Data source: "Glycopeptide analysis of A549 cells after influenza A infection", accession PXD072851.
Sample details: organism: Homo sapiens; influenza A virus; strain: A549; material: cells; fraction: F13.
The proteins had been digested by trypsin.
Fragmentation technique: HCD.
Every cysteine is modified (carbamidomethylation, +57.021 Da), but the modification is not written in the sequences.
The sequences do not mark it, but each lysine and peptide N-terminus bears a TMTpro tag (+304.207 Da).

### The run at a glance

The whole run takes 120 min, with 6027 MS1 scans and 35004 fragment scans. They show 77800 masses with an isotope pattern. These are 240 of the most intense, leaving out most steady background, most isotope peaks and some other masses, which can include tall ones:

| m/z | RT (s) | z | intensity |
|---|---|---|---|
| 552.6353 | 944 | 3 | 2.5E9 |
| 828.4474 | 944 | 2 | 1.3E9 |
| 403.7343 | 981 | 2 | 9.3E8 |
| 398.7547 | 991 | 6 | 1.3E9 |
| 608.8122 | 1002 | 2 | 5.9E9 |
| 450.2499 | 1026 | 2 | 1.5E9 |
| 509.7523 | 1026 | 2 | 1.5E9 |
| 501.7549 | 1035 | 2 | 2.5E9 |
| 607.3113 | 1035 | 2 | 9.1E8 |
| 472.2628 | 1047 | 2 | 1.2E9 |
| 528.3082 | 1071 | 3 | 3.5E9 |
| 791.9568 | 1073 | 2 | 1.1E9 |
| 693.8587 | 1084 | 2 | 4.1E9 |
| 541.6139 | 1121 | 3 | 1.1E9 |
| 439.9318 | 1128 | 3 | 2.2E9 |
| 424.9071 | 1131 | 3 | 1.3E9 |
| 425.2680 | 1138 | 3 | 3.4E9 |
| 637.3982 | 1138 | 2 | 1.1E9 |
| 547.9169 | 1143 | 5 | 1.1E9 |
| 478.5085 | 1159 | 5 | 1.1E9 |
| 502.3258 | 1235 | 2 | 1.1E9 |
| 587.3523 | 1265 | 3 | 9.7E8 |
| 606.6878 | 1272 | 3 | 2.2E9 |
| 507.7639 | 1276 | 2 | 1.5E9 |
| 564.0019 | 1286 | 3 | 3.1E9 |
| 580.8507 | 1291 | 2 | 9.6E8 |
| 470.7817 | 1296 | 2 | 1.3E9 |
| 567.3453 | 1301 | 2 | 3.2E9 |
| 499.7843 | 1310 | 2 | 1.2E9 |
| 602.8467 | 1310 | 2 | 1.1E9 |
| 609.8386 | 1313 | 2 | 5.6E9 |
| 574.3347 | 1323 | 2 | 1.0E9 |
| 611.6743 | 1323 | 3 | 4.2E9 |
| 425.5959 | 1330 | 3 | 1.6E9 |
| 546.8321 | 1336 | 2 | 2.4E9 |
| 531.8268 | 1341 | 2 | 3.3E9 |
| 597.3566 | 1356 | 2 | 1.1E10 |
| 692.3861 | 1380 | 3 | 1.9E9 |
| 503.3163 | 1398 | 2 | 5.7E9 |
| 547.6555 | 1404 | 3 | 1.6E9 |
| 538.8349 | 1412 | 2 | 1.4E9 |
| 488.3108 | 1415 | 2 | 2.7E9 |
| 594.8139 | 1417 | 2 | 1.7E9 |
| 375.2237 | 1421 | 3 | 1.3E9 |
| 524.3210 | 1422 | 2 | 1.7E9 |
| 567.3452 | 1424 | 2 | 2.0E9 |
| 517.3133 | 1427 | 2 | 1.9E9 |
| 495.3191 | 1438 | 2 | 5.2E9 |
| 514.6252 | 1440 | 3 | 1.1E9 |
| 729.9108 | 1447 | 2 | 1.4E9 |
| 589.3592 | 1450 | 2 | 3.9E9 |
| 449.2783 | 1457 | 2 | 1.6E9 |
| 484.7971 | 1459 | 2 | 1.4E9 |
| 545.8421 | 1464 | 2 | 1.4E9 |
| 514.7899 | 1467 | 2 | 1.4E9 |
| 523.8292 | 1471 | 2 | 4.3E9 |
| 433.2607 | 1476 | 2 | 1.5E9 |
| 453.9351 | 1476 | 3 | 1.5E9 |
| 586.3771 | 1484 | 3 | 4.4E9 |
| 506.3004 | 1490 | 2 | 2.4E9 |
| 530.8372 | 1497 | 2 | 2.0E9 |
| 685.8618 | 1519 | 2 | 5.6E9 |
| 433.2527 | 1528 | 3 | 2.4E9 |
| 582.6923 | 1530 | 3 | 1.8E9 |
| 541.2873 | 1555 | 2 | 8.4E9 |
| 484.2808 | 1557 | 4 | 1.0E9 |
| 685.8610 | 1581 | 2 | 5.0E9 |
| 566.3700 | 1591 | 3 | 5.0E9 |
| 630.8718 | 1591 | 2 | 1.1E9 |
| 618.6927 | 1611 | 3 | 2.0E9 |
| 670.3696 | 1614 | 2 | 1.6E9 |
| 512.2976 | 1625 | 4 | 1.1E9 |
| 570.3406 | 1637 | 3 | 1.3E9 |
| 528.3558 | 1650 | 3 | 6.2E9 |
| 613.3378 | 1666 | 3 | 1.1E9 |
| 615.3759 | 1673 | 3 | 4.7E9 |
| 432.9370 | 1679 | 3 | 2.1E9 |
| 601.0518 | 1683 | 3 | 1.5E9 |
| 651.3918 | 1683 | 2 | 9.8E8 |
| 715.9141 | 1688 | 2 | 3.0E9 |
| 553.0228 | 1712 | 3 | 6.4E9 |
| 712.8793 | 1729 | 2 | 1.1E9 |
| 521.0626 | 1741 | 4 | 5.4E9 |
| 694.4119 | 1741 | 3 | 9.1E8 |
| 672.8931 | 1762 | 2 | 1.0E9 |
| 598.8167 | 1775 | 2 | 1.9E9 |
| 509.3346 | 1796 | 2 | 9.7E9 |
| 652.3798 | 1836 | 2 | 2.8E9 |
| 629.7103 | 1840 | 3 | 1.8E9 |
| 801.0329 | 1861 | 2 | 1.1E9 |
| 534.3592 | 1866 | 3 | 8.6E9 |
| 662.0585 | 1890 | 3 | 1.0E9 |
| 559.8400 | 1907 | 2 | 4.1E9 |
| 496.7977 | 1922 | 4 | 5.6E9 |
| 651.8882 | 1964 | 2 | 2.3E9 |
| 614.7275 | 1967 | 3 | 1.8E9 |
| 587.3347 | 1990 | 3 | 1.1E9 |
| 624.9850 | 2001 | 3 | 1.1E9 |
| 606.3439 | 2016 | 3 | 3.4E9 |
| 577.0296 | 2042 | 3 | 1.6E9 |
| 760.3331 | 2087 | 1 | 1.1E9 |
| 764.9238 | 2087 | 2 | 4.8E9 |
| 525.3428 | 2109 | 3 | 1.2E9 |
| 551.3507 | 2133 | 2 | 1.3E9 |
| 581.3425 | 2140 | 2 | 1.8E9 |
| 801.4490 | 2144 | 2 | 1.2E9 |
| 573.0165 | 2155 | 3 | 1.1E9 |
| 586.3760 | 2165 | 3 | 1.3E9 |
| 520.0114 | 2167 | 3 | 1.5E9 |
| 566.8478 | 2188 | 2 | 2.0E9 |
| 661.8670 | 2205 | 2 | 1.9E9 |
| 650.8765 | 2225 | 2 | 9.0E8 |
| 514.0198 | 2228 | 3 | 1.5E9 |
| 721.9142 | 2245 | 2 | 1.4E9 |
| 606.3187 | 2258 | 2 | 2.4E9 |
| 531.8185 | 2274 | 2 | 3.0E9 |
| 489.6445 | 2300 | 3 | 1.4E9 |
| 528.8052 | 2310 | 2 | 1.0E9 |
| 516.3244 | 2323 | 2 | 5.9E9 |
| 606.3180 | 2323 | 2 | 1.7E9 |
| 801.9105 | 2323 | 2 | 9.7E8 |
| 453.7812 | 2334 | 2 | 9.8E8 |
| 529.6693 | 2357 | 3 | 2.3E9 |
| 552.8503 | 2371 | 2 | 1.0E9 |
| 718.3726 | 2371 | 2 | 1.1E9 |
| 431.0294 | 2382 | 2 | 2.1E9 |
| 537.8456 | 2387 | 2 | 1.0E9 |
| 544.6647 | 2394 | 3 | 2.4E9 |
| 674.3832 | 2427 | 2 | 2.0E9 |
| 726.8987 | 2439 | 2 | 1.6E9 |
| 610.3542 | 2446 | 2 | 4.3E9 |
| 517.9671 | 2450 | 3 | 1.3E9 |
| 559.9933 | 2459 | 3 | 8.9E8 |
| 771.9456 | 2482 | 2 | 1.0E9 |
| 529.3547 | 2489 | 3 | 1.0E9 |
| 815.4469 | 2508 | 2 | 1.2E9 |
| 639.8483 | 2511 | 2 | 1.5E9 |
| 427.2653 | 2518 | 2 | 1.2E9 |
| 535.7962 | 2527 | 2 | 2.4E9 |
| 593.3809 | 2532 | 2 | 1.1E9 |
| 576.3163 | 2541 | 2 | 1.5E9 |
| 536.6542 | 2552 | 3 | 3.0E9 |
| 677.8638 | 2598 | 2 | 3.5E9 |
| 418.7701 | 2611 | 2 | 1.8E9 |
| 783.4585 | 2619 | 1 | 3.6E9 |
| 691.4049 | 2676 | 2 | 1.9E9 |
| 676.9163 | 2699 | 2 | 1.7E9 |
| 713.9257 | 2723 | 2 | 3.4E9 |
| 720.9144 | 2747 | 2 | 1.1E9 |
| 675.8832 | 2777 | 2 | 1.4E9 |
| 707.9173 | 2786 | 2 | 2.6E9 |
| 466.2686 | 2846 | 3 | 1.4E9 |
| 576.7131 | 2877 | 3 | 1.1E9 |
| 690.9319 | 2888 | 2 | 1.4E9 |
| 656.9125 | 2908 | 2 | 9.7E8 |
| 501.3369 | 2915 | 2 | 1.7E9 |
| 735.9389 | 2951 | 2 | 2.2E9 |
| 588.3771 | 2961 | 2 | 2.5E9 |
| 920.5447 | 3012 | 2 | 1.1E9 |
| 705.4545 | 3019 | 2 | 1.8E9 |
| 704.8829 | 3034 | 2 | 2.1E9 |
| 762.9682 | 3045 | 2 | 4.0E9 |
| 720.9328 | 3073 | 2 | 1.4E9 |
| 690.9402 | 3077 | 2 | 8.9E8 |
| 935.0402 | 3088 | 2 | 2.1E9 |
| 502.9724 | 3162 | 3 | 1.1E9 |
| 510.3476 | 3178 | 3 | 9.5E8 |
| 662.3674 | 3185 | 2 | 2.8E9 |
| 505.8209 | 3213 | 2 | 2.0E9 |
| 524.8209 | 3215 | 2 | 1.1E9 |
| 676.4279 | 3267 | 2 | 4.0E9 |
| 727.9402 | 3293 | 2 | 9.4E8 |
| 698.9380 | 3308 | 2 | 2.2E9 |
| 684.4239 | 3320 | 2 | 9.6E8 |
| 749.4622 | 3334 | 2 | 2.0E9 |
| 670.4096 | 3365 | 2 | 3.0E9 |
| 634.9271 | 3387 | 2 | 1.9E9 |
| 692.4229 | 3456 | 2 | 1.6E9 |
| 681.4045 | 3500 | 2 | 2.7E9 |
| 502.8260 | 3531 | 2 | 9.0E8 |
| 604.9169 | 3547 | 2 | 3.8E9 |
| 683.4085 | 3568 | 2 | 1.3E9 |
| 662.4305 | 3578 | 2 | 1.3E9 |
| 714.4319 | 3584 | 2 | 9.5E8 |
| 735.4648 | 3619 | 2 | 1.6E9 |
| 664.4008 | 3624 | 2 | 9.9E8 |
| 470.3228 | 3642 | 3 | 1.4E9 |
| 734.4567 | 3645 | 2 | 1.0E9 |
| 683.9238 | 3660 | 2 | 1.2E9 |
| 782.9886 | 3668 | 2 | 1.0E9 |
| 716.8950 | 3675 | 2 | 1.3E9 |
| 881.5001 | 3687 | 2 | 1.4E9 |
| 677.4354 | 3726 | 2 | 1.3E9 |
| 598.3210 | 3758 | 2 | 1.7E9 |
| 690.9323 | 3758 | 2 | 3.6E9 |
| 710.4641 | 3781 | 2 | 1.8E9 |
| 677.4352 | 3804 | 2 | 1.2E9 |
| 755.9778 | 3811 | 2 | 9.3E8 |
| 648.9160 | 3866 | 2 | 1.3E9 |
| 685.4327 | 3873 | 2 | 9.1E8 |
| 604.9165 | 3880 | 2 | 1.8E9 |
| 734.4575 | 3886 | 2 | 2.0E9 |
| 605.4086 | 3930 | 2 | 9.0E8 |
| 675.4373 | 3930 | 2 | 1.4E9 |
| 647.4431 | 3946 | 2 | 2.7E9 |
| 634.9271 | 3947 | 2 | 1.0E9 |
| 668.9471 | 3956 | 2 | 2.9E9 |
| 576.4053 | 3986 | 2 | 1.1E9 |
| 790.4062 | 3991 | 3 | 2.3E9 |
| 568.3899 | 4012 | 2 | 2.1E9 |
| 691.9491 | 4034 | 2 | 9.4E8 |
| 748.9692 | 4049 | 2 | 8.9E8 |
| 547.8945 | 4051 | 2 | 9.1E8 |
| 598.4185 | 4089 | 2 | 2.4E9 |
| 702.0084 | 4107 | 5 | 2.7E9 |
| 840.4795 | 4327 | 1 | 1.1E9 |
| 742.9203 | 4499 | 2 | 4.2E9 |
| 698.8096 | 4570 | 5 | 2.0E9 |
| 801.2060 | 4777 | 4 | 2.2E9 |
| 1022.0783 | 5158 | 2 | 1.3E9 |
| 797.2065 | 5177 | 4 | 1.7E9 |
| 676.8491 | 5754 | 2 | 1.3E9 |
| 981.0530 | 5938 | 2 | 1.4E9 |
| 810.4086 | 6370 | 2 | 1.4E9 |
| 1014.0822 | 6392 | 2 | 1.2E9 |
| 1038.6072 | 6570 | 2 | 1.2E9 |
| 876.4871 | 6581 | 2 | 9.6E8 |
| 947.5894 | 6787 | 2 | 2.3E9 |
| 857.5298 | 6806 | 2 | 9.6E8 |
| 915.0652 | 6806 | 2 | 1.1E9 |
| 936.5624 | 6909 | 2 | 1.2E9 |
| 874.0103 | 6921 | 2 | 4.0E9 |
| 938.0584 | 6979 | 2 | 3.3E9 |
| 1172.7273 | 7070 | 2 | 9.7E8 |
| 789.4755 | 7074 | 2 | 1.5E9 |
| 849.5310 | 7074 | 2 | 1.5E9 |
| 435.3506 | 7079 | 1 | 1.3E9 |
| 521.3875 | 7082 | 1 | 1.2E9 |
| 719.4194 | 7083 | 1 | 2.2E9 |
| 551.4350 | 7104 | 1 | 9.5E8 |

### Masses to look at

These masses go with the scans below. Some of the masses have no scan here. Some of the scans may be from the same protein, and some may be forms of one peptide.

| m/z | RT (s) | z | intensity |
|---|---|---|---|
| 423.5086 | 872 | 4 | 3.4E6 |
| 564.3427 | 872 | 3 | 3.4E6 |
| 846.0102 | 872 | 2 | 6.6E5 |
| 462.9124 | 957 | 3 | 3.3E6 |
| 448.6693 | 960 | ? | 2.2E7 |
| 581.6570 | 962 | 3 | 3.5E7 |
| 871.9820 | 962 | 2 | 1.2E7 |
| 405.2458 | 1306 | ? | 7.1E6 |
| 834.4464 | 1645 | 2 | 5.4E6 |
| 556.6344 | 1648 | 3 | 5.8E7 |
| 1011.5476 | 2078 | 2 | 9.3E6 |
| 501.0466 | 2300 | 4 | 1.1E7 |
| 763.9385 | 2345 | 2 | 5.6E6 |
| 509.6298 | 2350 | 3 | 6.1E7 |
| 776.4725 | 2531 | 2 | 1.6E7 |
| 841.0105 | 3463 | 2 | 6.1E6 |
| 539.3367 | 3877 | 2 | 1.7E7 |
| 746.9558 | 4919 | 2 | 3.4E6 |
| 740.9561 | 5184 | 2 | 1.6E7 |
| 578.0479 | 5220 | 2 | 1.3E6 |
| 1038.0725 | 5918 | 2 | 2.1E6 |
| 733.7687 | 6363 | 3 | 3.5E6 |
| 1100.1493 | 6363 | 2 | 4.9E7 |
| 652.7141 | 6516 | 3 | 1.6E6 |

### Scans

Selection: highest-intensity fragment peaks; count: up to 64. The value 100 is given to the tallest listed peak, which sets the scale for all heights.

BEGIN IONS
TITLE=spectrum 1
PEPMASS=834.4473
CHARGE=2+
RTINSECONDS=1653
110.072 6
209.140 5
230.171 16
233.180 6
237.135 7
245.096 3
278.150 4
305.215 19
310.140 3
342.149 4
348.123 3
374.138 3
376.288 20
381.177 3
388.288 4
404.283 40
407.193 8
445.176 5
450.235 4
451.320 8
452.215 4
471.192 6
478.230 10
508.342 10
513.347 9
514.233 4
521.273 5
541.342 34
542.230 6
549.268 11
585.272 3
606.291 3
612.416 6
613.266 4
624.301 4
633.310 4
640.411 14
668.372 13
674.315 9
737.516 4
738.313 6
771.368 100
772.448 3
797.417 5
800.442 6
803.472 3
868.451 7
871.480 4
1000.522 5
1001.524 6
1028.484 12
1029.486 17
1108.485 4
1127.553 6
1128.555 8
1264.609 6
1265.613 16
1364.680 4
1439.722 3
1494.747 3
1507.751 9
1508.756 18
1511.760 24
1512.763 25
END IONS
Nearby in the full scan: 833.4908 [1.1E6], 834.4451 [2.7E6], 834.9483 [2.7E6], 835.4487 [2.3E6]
Annotated peaks: 451.320 (y1 +K), 508.342 (y2 +G), 668.372 (y3 +C), 797.417 (y4 +E), 868.451 (y5 +A), 1028.484 (y6 +C), 1127.553 (y7 +V), 1264.609 (y8 +H), 404.283 (b1 +V), 541.342 (b2 +H), 640.411 (b3 +V), 800.442 (b4 +C), 871.480 (b5 +A), 1000.522 (b6 +E), 624.301 (y8-NH3(2+)), 376.288 (a1), 513.347 (a2), 612.416 (a3), 772.448 (a4), 110.072 (imm. H), 305.215 (intact tag), 1128.555 (y7 isotope)
Sequence: VHVCAECGK
Confidence in the match: 0.99
From: Transcriptional repressor protein YY1 (YY1, P25490) (or a close relative)

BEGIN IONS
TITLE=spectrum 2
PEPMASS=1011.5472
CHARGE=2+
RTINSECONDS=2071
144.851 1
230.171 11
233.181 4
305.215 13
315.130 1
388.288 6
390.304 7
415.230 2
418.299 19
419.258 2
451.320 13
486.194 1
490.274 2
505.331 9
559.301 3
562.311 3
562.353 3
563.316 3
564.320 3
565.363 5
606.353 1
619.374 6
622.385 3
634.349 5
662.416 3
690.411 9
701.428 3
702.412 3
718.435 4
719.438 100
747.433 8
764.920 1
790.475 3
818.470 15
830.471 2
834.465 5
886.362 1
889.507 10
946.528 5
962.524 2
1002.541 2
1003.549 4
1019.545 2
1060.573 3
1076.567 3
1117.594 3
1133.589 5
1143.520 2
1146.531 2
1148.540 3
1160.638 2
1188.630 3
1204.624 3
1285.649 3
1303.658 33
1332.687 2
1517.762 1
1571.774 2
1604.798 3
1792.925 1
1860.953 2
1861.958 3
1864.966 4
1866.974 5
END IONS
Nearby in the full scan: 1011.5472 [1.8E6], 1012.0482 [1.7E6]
Annotated peaks: 451.320 (y1 +K), 565.363 (y2 +N), 622.385 (y3 +G), 719.438 (y4 +P), 834.465 (y5 +D), 962.524 (y7 +GA), 1019.545 (y8 +G), 1076.567 (y9 +G), 1133.589 (y10 +G), 1204.624 (y11 +A), 1332.687 (y13 +GA), 1517.762 (y16 +GGA), 1604.798 (y17 +S), 418.299 (b1 +L), 505.331 (b2 +S), 562.353 (b3 +G), 619.374 (b4 +G), 690.411 (b5 +A), 747.433 (b6 +G), 818.470 (b7 +A), 889.507 (b8 +A), 946.528 (b9 +G), 1003.549 (b10 +G), 1060.573 (b11 +G), 1117.594 (b12 +G), 1188.630 (b13 +A), 1303.658 (b14 +D), 1571.774 (b17 +PGN), 701.428 (y4-H2O), 702.412 (y4-NH3), 1285.649 (b14-H2O), 390.304 (a1), 662.416 (a5), 790.475 (a7), 1160.638 (a13), 1002.541 (prec-H2O(2+)), 305.215 (intact tag)
Sequence: LSGGAGAAGGGGADPGNK
Confidence in the match: 0.99
From: Transcriptional repressor protein YY1 (YY1, P25490)

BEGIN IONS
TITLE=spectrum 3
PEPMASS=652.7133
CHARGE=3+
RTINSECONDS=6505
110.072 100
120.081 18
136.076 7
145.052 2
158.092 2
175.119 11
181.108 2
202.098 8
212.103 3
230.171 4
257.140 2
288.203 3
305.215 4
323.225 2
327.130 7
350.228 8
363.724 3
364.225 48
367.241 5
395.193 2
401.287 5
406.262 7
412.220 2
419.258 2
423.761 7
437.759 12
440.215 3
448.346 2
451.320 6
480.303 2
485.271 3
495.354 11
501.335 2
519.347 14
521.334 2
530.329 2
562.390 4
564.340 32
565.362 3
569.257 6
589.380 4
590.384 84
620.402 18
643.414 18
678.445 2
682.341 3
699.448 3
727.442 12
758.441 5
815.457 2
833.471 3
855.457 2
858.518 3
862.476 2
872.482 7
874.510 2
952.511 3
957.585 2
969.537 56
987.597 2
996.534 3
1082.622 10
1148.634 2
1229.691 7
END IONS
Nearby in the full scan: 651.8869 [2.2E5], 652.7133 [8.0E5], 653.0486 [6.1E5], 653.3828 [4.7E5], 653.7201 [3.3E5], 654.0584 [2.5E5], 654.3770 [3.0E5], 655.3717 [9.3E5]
Annotated peaks: 175.119 (y1 +R), 288.203 (y2 +L), 401.287 (y3 +I), 530.329 (y4 +E), 643.414 (y5 +L), 758.441 (y6 +D), 872.482 (y7 +N), 969.537 (y8 +P), 485.271 (y8(2+)), 1082.622 (y9 +L), 1229.691 (y10 +F), 406.262 (b1 +T), 519.347 (b2 +I), 590.384 (b3 +A), 727.442 (b4 +H), 364.225 (b4(2+)), 874.510 (b5 +F), 437.759 (b5(2+)), 987.597 (b6 +L), 158.092 (y1-NH3), 855.457 (y7-NH3), 952.511 (y8-NH3), 501.335 (b2-H2O), 562.390 (a3), 699.448 (a4), 212.103 (internal PN), 327.130 (internal PND), 440.215 (internal LPND), 569.257 (internal PNDLE), 682.341 (internal PNDLEI), 110.072 (imm. H), 120.081 (imm. F), 305.215 (intact tag)
Sequence: TIAHFLPNDLEILR
Confidence in the match: 0.99
From: Zinc finger protein 654 (ZNF654, Q8IZM8)

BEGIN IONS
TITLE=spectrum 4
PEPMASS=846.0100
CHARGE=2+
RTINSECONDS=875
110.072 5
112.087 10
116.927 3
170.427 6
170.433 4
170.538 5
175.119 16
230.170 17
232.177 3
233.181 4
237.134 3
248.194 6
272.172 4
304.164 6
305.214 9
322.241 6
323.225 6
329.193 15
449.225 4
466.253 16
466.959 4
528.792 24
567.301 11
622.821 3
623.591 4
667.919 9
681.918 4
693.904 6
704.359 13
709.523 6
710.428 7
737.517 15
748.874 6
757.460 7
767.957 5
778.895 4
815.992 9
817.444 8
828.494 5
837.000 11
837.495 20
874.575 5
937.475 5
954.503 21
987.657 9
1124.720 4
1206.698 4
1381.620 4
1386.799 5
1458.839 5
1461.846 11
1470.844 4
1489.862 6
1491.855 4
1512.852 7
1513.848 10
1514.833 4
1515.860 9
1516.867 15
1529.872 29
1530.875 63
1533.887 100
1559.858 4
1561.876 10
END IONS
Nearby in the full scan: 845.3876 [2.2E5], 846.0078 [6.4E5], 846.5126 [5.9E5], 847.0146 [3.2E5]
Annotated peaks: 175.119 (y1 +R), 272.172 (y2 +P), 329.193 (y3 +G), 466.253 (y4 +H), 567.301 (y5 +T), 704.359 (y6 +H), 817.444 (y7 +L), 954.503 (y8 +H), 737.517 (b1 +K), 874.575 (b2 +H), 987.657 (b3 +L), 1124.720 (b4 +H), 681.918 (b6(2+) +TH), 710.428 (b7(2+) +G), 449.225 (y4-NH3), 937.475 (y8-NH3), 709.523 (a1), 837.000 (prec-H2O(2+)), 837.495 (prec-NH3(2+)), 110.072 (imm. H), 112.087 (imm. R-NH3), 305.214 (intact tag)
Sequence: KHLHTHGPR
Confidence in the match: 0.99
From: Transcriptional repressor protein YY1 (YY1, P25490)

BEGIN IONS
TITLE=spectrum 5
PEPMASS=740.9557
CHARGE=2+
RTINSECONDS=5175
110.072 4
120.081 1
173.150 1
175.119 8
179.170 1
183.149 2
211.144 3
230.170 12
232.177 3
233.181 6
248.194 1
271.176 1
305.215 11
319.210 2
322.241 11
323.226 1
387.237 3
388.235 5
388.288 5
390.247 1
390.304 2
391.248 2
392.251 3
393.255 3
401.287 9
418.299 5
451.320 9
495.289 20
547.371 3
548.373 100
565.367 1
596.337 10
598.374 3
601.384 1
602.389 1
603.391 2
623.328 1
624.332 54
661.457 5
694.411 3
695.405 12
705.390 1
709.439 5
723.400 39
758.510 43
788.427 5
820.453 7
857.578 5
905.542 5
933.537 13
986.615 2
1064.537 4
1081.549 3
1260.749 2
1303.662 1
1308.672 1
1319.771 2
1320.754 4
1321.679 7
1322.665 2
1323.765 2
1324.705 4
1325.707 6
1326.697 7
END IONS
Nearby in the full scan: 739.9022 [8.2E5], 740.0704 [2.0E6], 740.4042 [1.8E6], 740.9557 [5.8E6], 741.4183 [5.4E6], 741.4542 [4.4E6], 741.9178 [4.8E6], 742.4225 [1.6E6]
Annotated peaks: 451.320 (y1 +K), 548.373 (y2 +P), 661.457 (y3 +L), 758.510 (y4 +P), 857.578 (y5 +V), 986.615 (y6 +E), 495.289 (b1 +W[Trp->Kynurenin]), 624.332 (b2 +E), 723.400 (b3 +V), 820.453 (b4 +P), 933.537 (b5 +L), 705.390 (b3-H2O), 596.337 (a2), 695.405 (a3), 905.542 (a5), 183.149 (internal PL-CO), 211.144 (internal PL), 305.215 (intact tag)
Sequence: W[Trp->Kynurenin]EVPLPK
Confidence in the match: 0.90
From: Ribosome biogenesis protein NSA2 homolog (NSA2, O95478)

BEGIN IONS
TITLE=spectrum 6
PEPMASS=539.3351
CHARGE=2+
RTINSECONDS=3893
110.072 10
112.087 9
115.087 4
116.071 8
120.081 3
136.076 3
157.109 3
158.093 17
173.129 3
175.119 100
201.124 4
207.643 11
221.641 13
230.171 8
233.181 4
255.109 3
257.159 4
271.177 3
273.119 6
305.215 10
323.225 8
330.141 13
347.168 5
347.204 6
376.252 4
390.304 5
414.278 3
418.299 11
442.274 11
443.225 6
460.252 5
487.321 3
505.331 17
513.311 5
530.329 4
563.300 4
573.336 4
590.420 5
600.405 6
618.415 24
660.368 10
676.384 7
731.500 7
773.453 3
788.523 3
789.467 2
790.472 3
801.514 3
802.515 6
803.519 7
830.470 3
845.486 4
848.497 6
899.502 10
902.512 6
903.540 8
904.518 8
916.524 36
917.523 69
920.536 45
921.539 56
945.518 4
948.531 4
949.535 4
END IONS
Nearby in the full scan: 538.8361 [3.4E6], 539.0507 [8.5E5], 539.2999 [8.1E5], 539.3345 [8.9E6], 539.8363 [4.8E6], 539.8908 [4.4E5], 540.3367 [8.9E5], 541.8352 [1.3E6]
Annotated peaks: 175.119 (y1 +R), 347.168 (y3 +GD), 460.252 (y4 +I), 573.336 (y5 +L), 660.368 (y6 +S), 418.299 (b1 +L), 505.331 (b2 +S), 618.415 (b3 +L), 731.500 (b4 +I), 788.523 (b5 +G), 903.540 (b6 +D), 157.109 (y1-H2O), 158.093 (y1-NH3), 273.119 (y2-NH3), 330.141 (y3-NH3), 443.225 (y4-NH3), 487.321 (b2-H2O), 600.405 (b3-H2O), 390.304 (a1), 590.420 (a3), 530.329 (prec-H2O(2+)), 112.087 (imm. R-NH3), 305.215 (intact tag)
Sequence: LSLIGDR
Confidence in the match: 0.99
From: Protein furry homolog-like (FRYL, O94915)

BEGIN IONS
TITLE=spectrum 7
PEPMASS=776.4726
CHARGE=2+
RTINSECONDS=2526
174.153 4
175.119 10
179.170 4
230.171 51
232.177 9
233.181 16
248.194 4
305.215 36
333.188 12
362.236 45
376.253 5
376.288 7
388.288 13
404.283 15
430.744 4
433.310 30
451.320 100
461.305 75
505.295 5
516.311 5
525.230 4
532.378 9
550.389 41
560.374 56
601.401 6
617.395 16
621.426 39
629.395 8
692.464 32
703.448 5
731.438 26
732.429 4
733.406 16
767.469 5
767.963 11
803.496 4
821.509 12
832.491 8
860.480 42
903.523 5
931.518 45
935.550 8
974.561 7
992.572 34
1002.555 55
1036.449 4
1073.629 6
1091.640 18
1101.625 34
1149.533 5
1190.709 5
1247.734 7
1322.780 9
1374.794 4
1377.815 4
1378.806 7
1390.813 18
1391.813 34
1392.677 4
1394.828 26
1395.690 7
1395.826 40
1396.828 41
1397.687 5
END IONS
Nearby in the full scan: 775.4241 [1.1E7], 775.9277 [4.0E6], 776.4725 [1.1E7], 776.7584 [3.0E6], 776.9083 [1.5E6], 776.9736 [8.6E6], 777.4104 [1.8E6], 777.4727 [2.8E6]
Annotated peaks: 451.320 (y1 +K), 550.389 (y2 +V), 621.426 (y3 +A), 692.464 (y4 +A), 821.509 (y5 +E), 935.550 (y6 +N), 992.572 (y7 +G), 1091.640 (y8 +V), 1190.709 (y9 +V), 362.236 (b1 +G), 461.305 (b2 +V), 560.374 (b3 +V), 617.395 (b4 +G), 731.438 (b5 +N), 860.480 (b6 +E), 931.518 (b7 +A), 1002.555 (b8 +A), 1101.625 (b9 +V), 803.496 (y5-H2O), 974.561 (y7-H2O), 1073.629 (y8-H2O), 433.310 (a2), 532.378 (a3), 703.448 (a5), 832.491 (a6), 903.523 (a7), 767.469 (prec-H2O(2+)), 767.963 (prec-NH3(2+)), 305.215 (intact tag)
Sequence: GVVGNEAAVK
Confidence in the match: 0.99
From: Translocation protein SEC63 homolog (SEC63, Q9UGP8)

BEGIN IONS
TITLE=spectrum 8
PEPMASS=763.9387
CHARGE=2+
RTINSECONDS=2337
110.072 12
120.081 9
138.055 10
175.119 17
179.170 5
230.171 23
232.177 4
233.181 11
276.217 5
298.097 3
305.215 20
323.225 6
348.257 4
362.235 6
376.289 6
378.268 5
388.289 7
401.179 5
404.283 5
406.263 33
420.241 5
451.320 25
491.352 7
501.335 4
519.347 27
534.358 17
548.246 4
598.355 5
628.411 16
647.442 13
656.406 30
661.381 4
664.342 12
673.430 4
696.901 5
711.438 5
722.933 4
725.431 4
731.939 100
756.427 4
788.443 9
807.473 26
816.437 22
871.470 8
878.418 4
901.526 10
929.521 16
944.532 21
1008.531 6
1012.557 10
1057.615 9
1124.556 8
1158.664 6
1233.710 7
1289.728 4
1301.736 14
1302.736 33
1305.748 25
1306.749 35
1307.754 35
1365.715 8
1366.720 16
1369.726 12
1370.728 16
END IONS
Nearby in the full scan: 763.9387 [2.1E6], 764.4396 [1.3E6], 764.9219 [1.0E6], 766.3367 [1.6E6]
Annotated peaks: 451.320 (y1 +K), 598.355 (y2 +M[Oxidation]), 711.438 (y3 +L), 871.470 (y4 +C), 1008.531 (y5 +H), 406.263 (b1 +T), 519.347 (b2 +L), 656.406 (b3 +H), 816.437 (b4 +C), 929.521 (b5 +L), 534.358 (y2-CH4SO), 647.442 (y3-CH4SO), 807.473 (y4-CH4SO), 944.532 (y5-CH4SO), 1057.615 (y6-CH4SO), 501.335 (b2-H2O), 1012.557 (b6-CH4SO), 378.268 (a1), 491.352 (a2), 628.411 (a3), 788.443 (a4), 901.526 (a5), 731.939 (prec-CH4SO(2+)), 110.072 (imm. H), 305.215 (intact tag)
Sequence: TLHCLM[Oxidation]K
Confidence in the match: 0.99
From: Golgi apparatus protein 1 (GLG1, Q92896)

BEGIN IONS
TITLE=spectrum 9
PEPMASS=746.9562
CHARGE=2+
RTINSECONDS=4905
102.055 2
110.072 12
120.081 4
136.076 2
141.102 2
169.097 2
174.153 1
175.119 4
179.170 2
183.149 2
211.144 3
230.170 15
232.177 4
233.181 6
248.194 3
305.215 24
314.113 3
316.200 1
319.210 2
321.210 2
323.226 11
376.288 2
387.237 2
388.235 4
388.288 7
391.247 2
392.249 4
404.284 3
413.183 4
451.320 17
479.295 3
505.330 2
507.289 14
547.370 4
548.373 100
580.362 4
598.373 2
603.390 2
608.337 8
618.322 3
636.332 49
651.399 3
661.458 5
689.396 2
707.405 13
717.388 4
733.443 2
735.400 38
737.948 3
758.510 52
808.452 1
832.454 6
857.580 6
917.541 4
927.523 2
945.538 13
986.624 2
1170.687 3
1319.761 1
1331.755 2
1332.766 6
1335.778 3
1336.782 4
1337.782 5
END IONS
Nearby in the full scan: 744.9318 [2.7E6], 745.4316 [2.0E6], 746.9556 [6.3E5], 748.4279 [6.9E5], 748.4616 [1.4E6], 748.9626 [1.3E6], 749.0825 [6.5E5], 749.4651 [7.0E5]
Compared with scan 5, this peptide measures about 12.00 Da heavier. Recurring here: scan 5's y1, y2, y3, y4, y5 and y6. Shifted by that mass: that scan's b1 to 507.289, b2 to 636.332, b3 to 735.400, b4 to 832.454, b5 to 945.538.
Annotated peaks: 451.320 (y1 +K), 548.373 (y2 +P), 661.458 (y3 +L), 758.510 (y4 +P), 857.580 (y5 +V), 986.624 (y6 +E), 507.289 (b1 +W[Oxidation]), 636.332 (b2 +E), 735.400 (b3 +V), 832.454 (b4 +P), 945.538 (b5 +L), 618.322 (b2-H2O), 717.388 (b3-H2O), 927.523 (b5-H2O), 479.295 (a1), 608.337 (a2), 707.405 (a3), 917.541 (a5), 737.948 (prec-H2O(2+)), 183.149 (internal PL-CO), 211.144 (internal PL), 102.055 (imm. E), 305.215 (intact tag)
Sequence: W[Oxidation]EVPLPK
Confidence in the match: 0.90
From: Ribosome biogenesis protein NSA2 homolog (NSA2, O95478)

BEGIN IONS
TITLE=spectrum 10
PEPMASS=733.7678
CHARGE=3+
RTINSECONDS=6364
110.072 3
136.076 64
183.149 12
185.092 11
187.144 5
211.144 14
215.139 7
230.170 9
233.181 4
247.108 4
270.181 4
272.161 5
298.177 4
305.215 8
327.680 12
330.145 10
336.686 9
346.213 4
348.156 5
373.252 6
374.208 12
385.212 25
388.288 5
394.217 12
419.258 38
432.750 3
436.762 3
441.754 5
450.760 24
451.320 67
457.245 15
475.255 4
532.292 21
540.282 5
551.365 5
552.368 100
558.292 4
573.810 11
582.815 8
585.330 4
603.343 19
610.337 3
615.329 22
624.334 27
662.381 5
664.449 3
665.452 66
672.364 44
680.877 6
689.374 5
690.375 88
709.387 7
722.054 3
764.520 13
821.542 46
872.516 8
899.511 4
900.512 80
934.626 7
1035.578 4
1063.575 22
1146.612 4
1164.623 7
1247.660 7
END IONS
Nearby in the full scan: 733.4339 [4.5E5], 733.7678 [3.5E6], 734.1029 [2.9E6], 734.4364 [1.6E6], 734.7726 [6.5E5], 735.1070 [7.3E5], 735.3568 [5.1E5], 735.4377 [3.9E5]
Annotated peaks: 451.320 (y1 +K), 552.368 (y2 +T), 665.452 (y3 +I), 764.520 (y4 +V), 821.542 (y5 +G), 934.626 (y6 +L), 419.258 (b1 +N), 603.343 (b3 +PS), 690.375 (b4 +S), 900.512 (b6 +PL), 1063.575 (b7 +Y), 1164.623 (b8 +T), 585.330 (b3-H2O), 672.364 (b4-H2O), 1146.612 (b8-H2O), 1247.660 (b9-H2O), 662.381 (a4), 872.516 (a6), 1035.578 (a7), 183.149 (internal PL-CO), 185.092 (internal PS), 187.144 (internal TL-CO), 211.144 (internal PL), 215.139 (internal TL), 270.181 (internal LGV), 272.161 (internal TLG), 298.177 (internal SPL), 374.208 (internal PLY), 475.255 (internal PLYT), 136.076 (imm. Y), 305.215 (intact tag)
Sequence: NPSSPLYTTLGVITK
Confidence in the match: 0.99
From: Ribosome biogenesis protein NSA2 homolog (NSA2, O95478)

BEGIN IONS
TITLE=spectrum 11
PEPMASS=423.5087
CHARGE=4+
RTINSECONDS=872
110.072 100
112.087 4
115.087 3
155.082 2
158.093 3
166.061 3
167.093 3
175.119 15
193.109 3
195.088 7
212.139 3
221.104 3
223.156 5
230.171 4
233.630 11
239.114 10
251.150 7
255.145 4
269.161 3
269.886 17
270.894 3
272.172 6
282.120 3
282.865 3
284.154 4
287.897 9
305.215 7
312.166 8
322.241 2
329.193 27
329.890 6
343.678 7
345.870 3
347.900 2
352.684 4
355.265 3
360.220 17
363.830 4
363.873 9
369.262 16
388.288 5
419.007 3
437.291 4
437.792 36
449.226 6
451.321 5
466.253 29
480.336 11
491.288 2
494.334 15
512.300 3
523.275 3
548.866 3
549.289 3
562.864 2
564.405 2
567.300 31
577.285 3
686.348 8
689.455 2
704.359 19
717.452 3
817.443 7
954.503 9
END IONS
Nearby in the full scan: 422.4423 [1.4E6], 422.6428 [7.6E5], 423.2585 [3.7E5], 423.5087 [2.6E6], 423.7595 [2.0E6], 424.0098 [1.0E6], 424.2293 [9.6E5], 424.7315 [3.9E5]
Same neutral mass as scan 4, at another charge and at about the same time. Shared peaks include scan 4's y1, y2, y3, y4, y5, y6, y7 and y8.
Annotated peaks: 175.119 (y1 +R), 272.172 (y2 +P), 329.193 (y3 +G), 466.253 (y4 +H), 233.630 (y4(2+)), 567.300 (y5 +T), 284.154 (y5(2+)), 704.359 (y6 +H), 352.684 (y6(2+)), 817.443 (y7 +L), 954.503 (y8 +H), 369.262 (b1(2+) +K), 437.792 (b2(2+) +H), 494.334 (b3(2+) +L), 329.890 (b3(3+)), 562.864 (b4(2+) +H), 158.093 (y1-NH3), 255.145 (y2-NH3), 312.166 (y3-NH3), 449.226 (y4-NH3), 549.289 (y5-H2O), 686.348 (y6-H2O), 343.678 (y6-H2O(2+)), 419.007 (prec-H2O(4+)), 155.082 (internal GP), 167.093 (internal HG-CO), 195.088 (internal HG), 221.104 (internal HT-H2O), 223.156 (internal HL-CO), 239.114 (internal HT), 251.150 (internal HL), 110.072 (imm. H), 112.087 (imm. R-NH3), 305.215 (intact tag)
Sequence: KHLHTHGPR
Confidence in the match: 0.99
From: Transcriptional repressor protein YY1 (YY1, P25490)

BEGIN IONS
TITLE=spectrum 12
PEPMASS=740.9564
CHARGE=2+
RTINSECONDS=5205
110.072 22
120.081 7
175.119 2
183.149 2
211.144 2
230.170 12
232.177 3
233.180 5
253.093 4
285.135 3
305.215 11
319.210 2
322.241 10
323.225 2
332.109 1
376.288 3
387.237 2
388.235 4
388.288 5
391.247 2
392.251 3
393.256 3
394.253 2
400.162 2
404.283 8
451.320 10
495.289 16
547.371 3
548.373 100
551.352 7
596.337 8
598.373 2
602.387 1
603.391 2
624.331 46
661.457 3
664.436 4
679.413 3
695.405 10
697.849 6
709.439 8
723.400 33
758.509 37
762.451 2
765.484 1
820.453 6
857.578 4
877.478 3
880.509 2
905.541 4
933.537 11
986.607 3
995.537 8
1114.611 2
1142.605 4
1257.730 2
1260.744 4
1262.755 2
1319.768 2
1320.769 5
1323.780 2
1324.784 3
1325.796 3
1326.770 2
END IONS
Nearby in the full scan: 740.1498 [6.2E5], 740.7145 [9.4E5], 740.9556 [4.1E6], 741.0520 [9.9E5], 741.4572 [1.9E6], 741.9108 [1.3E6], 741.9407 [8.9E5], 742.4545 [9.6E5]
The same precursor as scan 5. Shared peaks include scan 5's b3, b4, b5, y1, y2, y3, y4 and y5.
Annotated peaks: 451.320 (y1 +K), 548.373 (y2 +P), 661.457 (y3 +L), 758.509 (y4 +P), 857.578 (y5 +V), 495.289 (b1 +W[Trp->Kynurenin]), 624.331 (b2 +E), 723.400 (b3 +V), 820.453 (b4 +P), 933.537 (b5 +L), 596.337 (a2), 695.405 (a3), 905.541 (a5), 183.149 (internal PL-CO), 211.144 (internal PL), 305.215 (intact tag)
Sequence: W[Trp->Kynurenin]EVPLPK
Confidence in the match: 0.90
From: Ribosome biogenesis protein NSA2 homolog (NSA2, O95478)

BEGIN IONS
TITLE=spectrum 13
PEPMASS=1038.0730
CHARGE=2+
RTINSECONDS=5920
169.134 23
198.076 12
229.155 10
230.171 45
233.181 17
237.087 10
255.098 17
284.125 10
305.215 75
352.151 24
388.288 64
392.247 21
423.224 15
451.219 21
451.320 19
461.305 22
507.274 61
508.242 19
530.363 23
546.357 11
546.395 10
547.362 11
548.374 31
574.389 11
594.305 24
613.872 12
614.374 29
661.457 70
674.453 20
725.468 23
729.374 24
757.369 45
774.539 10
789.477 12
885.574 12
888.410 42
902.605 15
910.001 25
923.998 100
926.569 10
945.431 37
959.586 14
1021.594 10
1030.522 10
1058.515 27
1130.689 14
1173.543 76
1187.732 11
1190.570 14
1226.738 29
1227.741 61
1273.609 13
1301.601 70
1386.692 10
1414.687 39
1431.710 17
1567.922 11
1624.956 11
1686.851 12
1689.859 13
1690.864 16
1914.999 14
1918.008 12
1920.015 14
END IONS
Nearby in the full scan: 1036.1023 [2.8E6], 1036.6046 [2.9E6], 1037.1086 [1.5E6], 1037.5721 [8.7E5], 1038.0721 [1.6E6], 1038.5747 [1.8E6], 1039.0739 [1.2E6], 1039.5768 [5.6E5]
Annotated peaks: 229.155 (y2 +PL), 661.457 (y3 +K), 774.539 (y4 +I), 902.605 (y5 +Q), 1187.732 (y8 +GLD), 392.247 (b1 +S), 507.274 (b2 +D), 594.305 (b3 +S), 757.369 (b4 +Y), 888.410 (b5 +M), 945.431 (b6 +G), 1058.515 (b7 +L), 1173.543 (b8 +D), 1301.601 (b9 +Q), 1414.687 (b10 +I), 923.998 (b11(2+) +K), 885.574 (y5-NH3), 729.374 (a4), 1030.522 (a7), 1273.609 (a9), 1386.692 (a10), 530.363 (internal KP), 546.395 (internal IK), 674.453 (internal QIK), 789.477 (internal DQIK), 305.215 (intact tag)
Sequence: SDSYMGLDQIKPL
Confidence in the match: 0.99
From: Translocation protein SEC63 homolog (SEC63, Q9UGP8)

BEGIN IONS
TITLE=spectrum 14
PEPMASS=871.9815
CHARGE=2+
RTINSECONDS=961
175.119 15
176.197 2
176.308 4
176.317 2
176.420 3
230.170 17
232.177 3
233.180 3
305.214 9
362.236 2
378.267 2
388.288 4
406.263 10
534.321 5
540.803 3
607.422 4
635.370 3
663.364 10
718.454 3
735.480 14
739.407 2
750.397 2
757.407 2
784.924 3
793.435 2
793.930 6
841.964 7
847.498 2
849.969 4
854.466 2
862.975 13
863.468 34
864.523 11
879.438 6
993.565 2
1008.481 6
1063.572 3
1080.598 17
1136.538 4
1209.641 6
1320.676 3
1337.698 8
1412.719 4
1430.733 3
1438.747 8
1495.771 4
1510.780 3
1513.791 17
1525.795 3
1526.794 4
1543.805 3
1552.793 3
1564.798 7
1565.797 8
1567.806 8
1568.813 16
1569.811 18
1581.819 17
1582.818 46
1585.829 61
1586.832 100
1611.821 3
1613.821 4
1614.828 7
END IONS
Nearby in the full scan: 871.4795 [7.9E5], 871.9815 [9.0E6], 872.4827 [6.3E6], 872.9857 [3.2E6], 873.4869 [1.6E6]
Annotated peaks: 175.119 (y1 +R), 607.422 (y2 +K), 735.480 (y3 +Q), 864.523 (y4 +E), 993.565 (y5 +E), 1080.598 (y6 +S), 540.803 (y6(2+)), 1209.641 (y7 +E), 1337.698 (y8 +Q), 406.263 (b1 +T), 534.321 (b2 +Q), 663.364 (b3 +E), 750.397 (b4 +S), 879.438 (b5 +E), 1008.481 (b6 +E), 1136.538 (b7 +Q), 784.924 (b8(2+) +K), 718.454 (y3-NH3), 847.498 (y4-NH3), 1063.572 (y6-NH3), 1320.676 (y8-NH3), 378.267 (a1), 635.370 (a3), 862.975 (prec-H2O(2+)), 863.468 (prec-NH3(2+)), 305.214 (intact tag)
Sequence: TQESEEQKR
Confidence in the match: 0.99
From: Glutamate dehydrogenase 2, mitochondrial (GLUD2, P49448)

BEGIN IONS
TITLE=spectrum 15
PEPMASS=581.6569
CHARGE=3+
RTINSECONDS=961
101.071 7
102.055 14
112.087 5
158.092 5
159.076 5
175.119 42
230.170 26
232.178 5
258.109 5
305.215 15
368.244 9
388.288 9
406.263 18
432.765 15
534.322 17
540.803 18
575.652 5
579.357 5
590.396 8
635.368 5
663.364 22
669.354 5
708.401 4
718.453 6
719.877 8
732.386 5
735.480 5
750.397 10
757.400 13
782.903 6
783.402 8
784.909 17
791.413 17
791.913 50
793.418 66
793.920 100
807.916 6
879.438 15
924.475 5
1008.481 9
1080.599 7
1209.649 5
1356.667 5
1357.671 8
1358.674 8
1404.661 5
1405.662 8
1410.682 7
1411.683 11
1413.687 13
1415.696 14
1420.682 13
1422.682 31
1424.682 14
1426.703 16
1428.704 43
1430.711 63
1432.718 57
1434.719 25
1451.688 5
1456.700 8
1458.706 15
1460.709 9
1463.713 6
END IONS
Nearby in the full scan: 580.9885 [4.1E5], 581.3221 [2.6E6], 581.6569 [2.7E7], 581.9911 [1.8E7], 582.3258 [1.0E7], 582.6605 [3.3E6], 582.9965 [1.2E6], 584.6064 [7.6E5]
The same neutral mass as scan 14, at another charge and at about the same time. The peaks in common include that scan's b4, b5, b6, y1, y3, y6, y6(2+) and y7.
Annotated peaks: 175.119 (y1 +R), 735.480 (y3 +QK), 368.244 (y3(2+)), 432.765 (y4(2+) +E), 1080.599 (y6 +SE), 540.803 (y6(2+)), 1209.649 (y7 +E), 669.354 (y8(2+) +Q), 406.263 (b1 +T), 534.322 (b2 +Q), 663.364 (b3 +E), 750.397 (b4 +S), 879.438 (b5 +E), 1008.481 (b6 +E), 158.092 (y1-NH3), 590.396 (y2-NH3), 718.453 (y3-NH3), 732.386 (b4-H2O), 635.368 (a3), 575.652 (prec-H2O(3+)), 101.071 (imm. Q), 102.055 (imm. E), 112.087 (imm. R-NH3), 305.215 (intact tag)
Sequence: TQESEEQKR
Confidence in the match: 0.99
From: Glutamate dehydrogenase 2, mitochondrial (GLUD2, P49448)

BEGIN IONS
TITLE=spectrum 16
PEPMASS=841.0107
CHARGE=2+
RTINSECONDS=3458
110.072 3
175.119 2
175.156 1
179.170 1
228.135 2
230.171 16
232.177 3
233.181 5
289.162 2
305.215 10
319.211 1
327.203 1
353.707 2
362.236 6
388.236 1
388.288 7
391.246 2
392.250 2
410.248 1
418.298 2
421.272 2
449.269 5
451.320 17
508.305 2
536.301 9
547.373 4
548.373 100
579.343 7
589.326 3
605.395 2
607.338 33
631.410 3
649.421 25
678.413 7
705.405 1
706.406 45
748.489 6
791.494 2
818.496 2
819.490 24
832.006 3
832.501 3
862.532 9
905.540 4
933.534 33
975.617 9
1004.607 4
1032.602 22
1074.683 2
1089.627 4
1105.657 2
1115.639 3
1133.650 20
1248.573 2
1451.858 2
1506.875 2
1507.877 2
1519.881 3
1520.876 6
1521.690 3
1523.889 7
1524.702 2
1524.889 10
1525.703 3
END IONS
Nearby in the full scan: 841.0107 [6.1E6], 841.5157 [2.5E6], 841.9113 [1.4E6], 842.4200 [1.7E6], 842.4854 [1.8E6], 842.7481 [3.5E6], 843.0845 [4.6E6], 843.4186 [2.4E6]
Annotated peaks: 451.320 (y1 +K), 548.373 (y2 +P), 649.421 (y3 +T), 748.489 (y4 +V), 862.532 (y5 +N), 975.617 (y6 +L), 1074.683 (y7 +V), 362.236 (b1 +G), 449.269 (b2 +S), 536.301 (b3 +S), 607.338 (b4 +A), 706.406 (b5 +V), 819.490 (b6 +L), 933.534 (b7 +N), 1032.602 (b8 +V), 1133.650 (b9 +T), 631.410 (y3-H2O), 589.326 (b4-H2O), 1115.639 (b9-H2O), 421.272 (a2), 508.305 (a3), 579.343 (a4), 678.413 (a5), 791.494 (a6), 905.540 (a7), 1004.607 (a8), 1105.657 (a9), 832.006 (prec-H2O(2+)), 832.501 (prec-NH3(2+)), 228.135 (internal LN), 327.203 (internal VLN), 305.215 (intact tag)
Sequence: GSSAVLNVTPK
Confidence in the match: 0.99
From: DENN domain-containing protein 3 (DENND3, A2RUS2)

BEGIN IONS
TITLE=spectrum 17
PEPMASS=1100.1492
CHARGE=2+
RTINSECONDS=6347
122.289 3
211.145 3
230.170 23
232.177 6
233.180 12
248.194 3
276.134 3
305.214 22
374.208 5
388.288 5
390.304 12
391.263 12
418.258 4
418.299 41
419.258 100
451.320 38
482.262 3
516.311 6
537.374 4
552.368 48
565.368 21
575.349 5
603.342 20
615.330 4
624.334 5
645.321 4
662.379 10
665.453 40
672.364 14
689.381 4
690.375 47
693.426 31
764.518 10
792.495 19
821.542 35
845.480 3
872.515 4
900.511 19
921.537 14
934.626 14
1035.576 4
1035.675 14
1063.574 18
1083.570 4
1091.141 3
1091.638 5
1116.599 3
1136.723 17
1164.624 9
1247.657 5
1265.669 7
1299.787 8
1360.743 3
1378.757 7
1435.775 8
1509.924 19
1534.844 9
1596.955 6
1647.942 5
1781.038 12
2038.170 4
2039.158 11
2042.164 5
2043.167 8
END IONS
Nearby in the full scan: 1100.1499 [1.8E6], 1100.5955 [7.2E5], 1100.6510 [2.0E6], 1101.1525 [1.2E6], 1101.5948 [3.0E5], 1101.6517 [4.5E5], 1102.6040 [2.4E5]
Same neutral mass as scan 10, in a different charge state and at about the same time. Recurring here: scan 10's b7, b8, y1, y2, y3, y4, y5 and y6.
Annotated peaks: 451.320 (y1 +K), 552.368 (y2 +T), 665.453 (y3 +I), 764.518 (y4 +V), 821.542 (y5 +G), 934.626 (y6 +L), 1035.675 (y7 +T), 1136.723 (y8 +T), 1299.787 (y9 +Y), 1509.924 (y11 +PL), 1596.955 (y12 +S), 1781.038 (y14 +PS), 419.258 (b1 +N), 516.311 (b2 +P), 603.342 (b3 +S), 690.375 (b4 +S), 900.511 (b6 +PL), 1063.574 (b7 +Y), 1164.624 (b8 +T), 1265.669 (b9 +T), 1378.757 (b10 +L), 1435.775 (b11 +G), 1534.844 (b12 +V), 1647.942 (b13 +I), 672.364 (b4-H2O), 1247.657 (b9-H2O), 1360.743 (b10-H2O), 391.263 (a1), 575.349 (a3), 662.379 (a4), 872.515 (a6), 1035.576 (a7), 1091.141 (prec-H2O(2+)), 1091.638 (prec-NH3(2+)), 211.145 (internal PL), 374.208 (internal PLY), 482.262 (internal PSSPL), 645.321 (internal PSSPLY), 305.214 (intact tag)
Sequence: NPSSPLYTTLGVITK
Confidence in the match: 0.99
From: Ribosome biogenesis protein NSA2 homolog (NSA2, O95478)

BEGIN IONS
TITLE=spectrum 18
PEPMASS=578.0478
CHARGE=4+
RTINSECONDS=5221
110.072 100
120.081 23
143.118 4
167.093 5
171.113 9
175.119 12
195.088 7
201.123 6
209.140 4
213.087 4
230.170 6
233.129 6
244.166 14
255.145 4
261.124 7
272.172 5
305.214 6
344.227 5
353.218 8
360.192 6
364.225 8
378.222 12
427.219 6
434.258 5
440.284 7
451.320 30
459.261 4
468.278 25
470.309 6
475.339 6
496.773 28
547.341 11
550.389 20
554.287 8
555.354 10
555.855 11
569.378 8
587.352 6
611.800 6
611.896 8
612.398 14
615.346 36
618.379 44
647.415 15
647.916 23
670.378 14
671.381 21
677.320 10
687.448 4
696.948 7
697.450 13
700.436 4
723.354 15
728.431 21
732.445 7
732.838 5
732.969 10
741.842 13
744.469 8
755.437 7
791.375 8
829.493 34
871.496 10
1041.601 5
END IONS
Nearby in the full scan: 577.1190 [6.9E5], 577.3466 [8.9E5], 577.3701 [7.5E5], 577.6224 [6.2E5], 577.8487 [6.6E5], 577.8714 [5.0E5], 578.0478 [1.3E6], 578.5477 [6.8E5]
Annotated peaks: 175.119 (y1 +R), 723.354 (y6), 496.773 (y8(2+) +LR), 554.287 (y9(2+) +D), 611.800 (y10(2+) +D), 677.320 (y11(2+) +M), 741.842 (y12(2+) +E), 791.375 (y13(2+) +V), 468.278 (b1 +Y), 615.346 (b2 +F), 728.431 (b3 +L), 732.838 (y12-H2O(2+)), 440.284 (a1), 587.352 (a2), 700.436 (a3), 110.072 (imm. H), 120.081 (imm. F), 305.214 (intact tag)
Sequence: YFLVEMDDLRPENHAR
Confidence in the match: 0.99
From: Scm-like with four MBT domains protein 1 (SFMBT1, Q9UHJ3)

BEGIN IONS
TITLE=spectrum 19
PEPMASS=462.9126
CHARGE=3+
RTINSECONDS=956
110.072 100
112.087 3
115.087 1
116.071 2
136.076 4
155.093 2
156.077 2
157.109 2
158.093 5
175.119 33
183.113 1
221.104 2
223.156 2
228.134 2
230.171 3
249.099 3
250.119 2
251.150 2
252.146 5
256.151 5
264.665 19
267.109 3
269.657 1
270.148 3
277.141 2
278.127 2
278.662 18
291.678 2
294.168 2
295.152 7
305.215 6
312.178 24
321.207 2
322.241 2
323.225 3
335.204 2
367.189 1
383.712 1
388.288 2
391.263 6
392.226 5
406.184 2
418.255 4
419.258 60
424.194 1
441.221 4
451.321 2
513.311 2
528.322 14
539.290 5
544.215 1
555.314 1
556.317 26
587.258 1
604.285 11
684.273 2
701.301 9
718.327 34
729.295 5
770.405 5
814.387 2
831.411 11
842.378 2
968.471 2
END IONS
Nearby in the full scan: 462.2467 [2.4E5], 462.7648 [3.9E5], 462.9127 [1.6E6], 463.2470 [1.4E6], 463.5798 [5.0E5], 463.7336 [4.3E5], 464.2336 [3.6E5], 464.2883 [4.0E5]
Annotated peaks: 175.119 (y1 +R), 312.178 (y2 +H), 441.221 (y3 +E), 604.285 (y4 +Y), 718.327 (y5 +N), 831.411 (y6 +L), 968.471 (y7 +H), 419.258 (b1 +N), 556.317 (b2 +H), 278.662 (b2(2+)), 335.204 (b3(2+) +L), 392.226 (b4(2+) +N), 157.109 (y1-H2O), 158.093 (y1-NH3), 294.168 (y2-H2O), 295.152 (y2-NH3), 424.194 (y3-NH3), 587.258 (y4-NH3), 701.301 (y5-NH3), 814.387 (y6-NH3), 539.290 (b2-NH3), 269.657 (b2-H2O(2+)), 270.148 (b2-NH3(2+)), 383.712 (b4-NH3(2+)), 391.263 (a1), 528.322 (a2), 223.156 (internal HL-CO), 228.134 (internal LN), 249.099 (internal EH-H2O), 251.150 (internal HL), 267.109 (internal EH), 544.215 (internal NYEH), 110.072 (imm. H), 112.087 (imm. R-NH3), 136.076 (imm. Y), 305.215 (intact tag)
Sequence: NHLNYEHR
Confidence in the match: 0.99
From: DENN domain-containing protein 3 (DENND3, A2RUS2)

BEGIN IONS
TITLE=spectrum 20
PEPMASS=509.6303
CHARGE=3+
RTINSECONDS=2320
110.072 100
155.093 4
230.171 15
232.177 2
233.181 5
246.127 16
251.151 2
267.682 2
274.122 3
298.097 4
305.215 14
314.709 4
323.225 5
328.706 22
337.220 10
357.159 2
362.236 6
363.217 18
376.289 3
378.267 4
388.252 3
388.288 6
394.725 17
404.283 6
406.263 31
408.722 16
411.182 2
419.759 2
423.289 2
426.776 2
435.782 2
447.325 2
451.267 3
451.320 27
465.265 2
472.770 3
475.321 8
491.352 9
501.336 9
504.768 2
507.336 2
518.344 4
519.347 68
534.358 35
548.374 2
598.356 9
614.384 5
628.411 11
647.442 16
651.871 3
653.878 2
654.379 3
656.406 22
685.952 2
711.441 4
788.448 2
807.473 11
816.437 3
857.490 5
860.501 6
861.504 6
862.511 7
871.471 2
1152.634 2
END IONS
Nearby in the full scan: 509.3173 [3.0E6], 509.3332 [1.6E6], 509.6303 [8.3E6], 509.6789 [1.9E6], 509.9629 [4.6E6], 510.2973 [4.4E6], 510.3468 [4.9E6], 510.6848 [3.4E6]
Same neutral mass as scan 8, in a different charge state and at about the same time. The peaks in common include that scan's b1, b2, b3, b4, y1, y2, y3 and y4.
Annotated peaks: 451.320 (y1 +K), 598.356 (y2 +M[Oxidation]), 711.441 (y3 +L), 871.471 (y4 +C), 504.768 (y5(2+) +H), 406.263 (b1 +T), 519.347 (b2 +L), 656.406 (b3 +H), 328.706 (b3(2+)), 816.437 (b4 +C), 408.722 (b4(2+)), 465.265 (b5(2+) +L), 534.358 (y2-CH4SO), 647.442 (y3-CH4SO), 807.473 (y4-CH4SO), 472.770 (y5-CH4SO(2+)), 501.336 (b2-H2O), 378.267 (a1), 491.352 (a2), 628.411 (a3), 246.127 (internal CL-CO), 251.151 (internal LH), 274.122 (internal CL), 298.097 (internal HC), 411.182 (internal LHC), 110.072 (imm. H), 305.215 (intact tag)
Sequence: TLHCLM[Oxidation]K
Confidence in the match: 0.99
From: Golgi apparatus protein 1 (GLG1, Q92896)

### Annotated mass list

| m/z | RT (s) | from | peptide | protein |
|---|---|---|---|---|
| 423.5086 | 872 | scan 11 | KHLHTHGPR | YY1 |
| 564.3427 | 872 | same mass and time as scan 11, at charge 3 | KHLHTHGPR | YY1 |
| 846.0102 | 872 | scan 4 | KHLHTHGPR | YY1 |
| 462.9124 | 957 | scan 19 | NHLNYEHR | DENND3 |
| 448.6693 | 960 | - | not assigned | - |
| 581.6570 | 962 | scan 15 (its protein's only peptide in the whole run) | TQESEEQKR | GLUD2 (rests on one peptide) |
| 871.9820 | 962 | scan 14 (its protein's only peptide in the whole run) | TQESEEQKR | GLUD2 (rests on one peptide) |
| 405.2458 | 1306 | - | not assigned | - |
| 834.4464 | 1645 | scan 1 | VHVCAECGK | YY1 (or a close relative) |
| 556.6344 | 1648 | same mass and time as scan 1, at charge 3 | VHVCAECGK | YY1 (or a close relative) |
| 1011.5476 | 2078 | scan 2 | LSGGAGAAGGGGADPGNK | YY1 |
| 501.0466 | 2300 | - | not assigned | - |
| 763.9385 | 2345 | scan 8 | TLHCLM[Oxidation]K | GLG1 |
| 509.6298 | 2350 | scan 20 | TLHCLM[Oxidation]K | GLG1 |
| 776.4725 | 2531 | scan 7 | GVVGNEAAVK | SEC63 |
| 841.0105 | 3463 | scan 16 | GSSAVLNVTPK | DENND3 |
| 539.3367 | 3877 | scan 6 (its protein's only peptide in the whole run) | LSLIGDR | FRYL (rests on one peptide) |
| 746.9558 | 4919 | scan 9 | W[Oxidation]EVPLPK | NSA2 |
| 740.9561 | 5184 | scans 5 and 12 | W[Trp->Kynurenin]EVPLPK | NSA2 |
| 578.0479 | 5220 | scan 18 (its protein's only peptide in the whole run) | YFLVEMDDLRPENHAR | SFMBT1 (rests on one peptide) |
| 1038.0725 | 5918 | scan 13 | SDSYMGLDQIKPL | SEC63 |
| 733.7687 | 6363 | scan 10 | NPSSPLYTTLGVITK | NSA2 |
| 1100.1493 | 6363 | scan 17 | NPSSPLYTTLGVITK | NSA2 |
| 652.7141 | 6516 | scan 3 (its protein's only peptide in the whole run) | TIAHFLPNDLEILR | ZNF654 (rests on one peptide) |

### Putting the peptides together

- Scans 1, 2, 4 and 11: 3 peptides of Transcriptional repressor protein YY1 (YY1, P25490). These scans cover residues 186-203 and 315-332 of its 414 residues. 1 of the peptides could also come from a close relative.
- Scans 5, 9, 10, 12 and 17: 2 peptides of Ribosome biogenesis protein NSA2 homolog (NSA2, O95478). These scans cover residues 117-123 and 202-216 of its 260 residues.
- Scans 7 and 13: 2 peptides of Translocation protein SEC63 homolog (SEC63, Q9UGP8). These scans cover residues 554-563 and 700-712 of its 760 residues.
- Scans 16 and 19: 2 peptides of DENN domain-containing protein 3 (DENND3, A2RUS2). These scans cover residues 375-382 and 501-511 of its 1198 residues.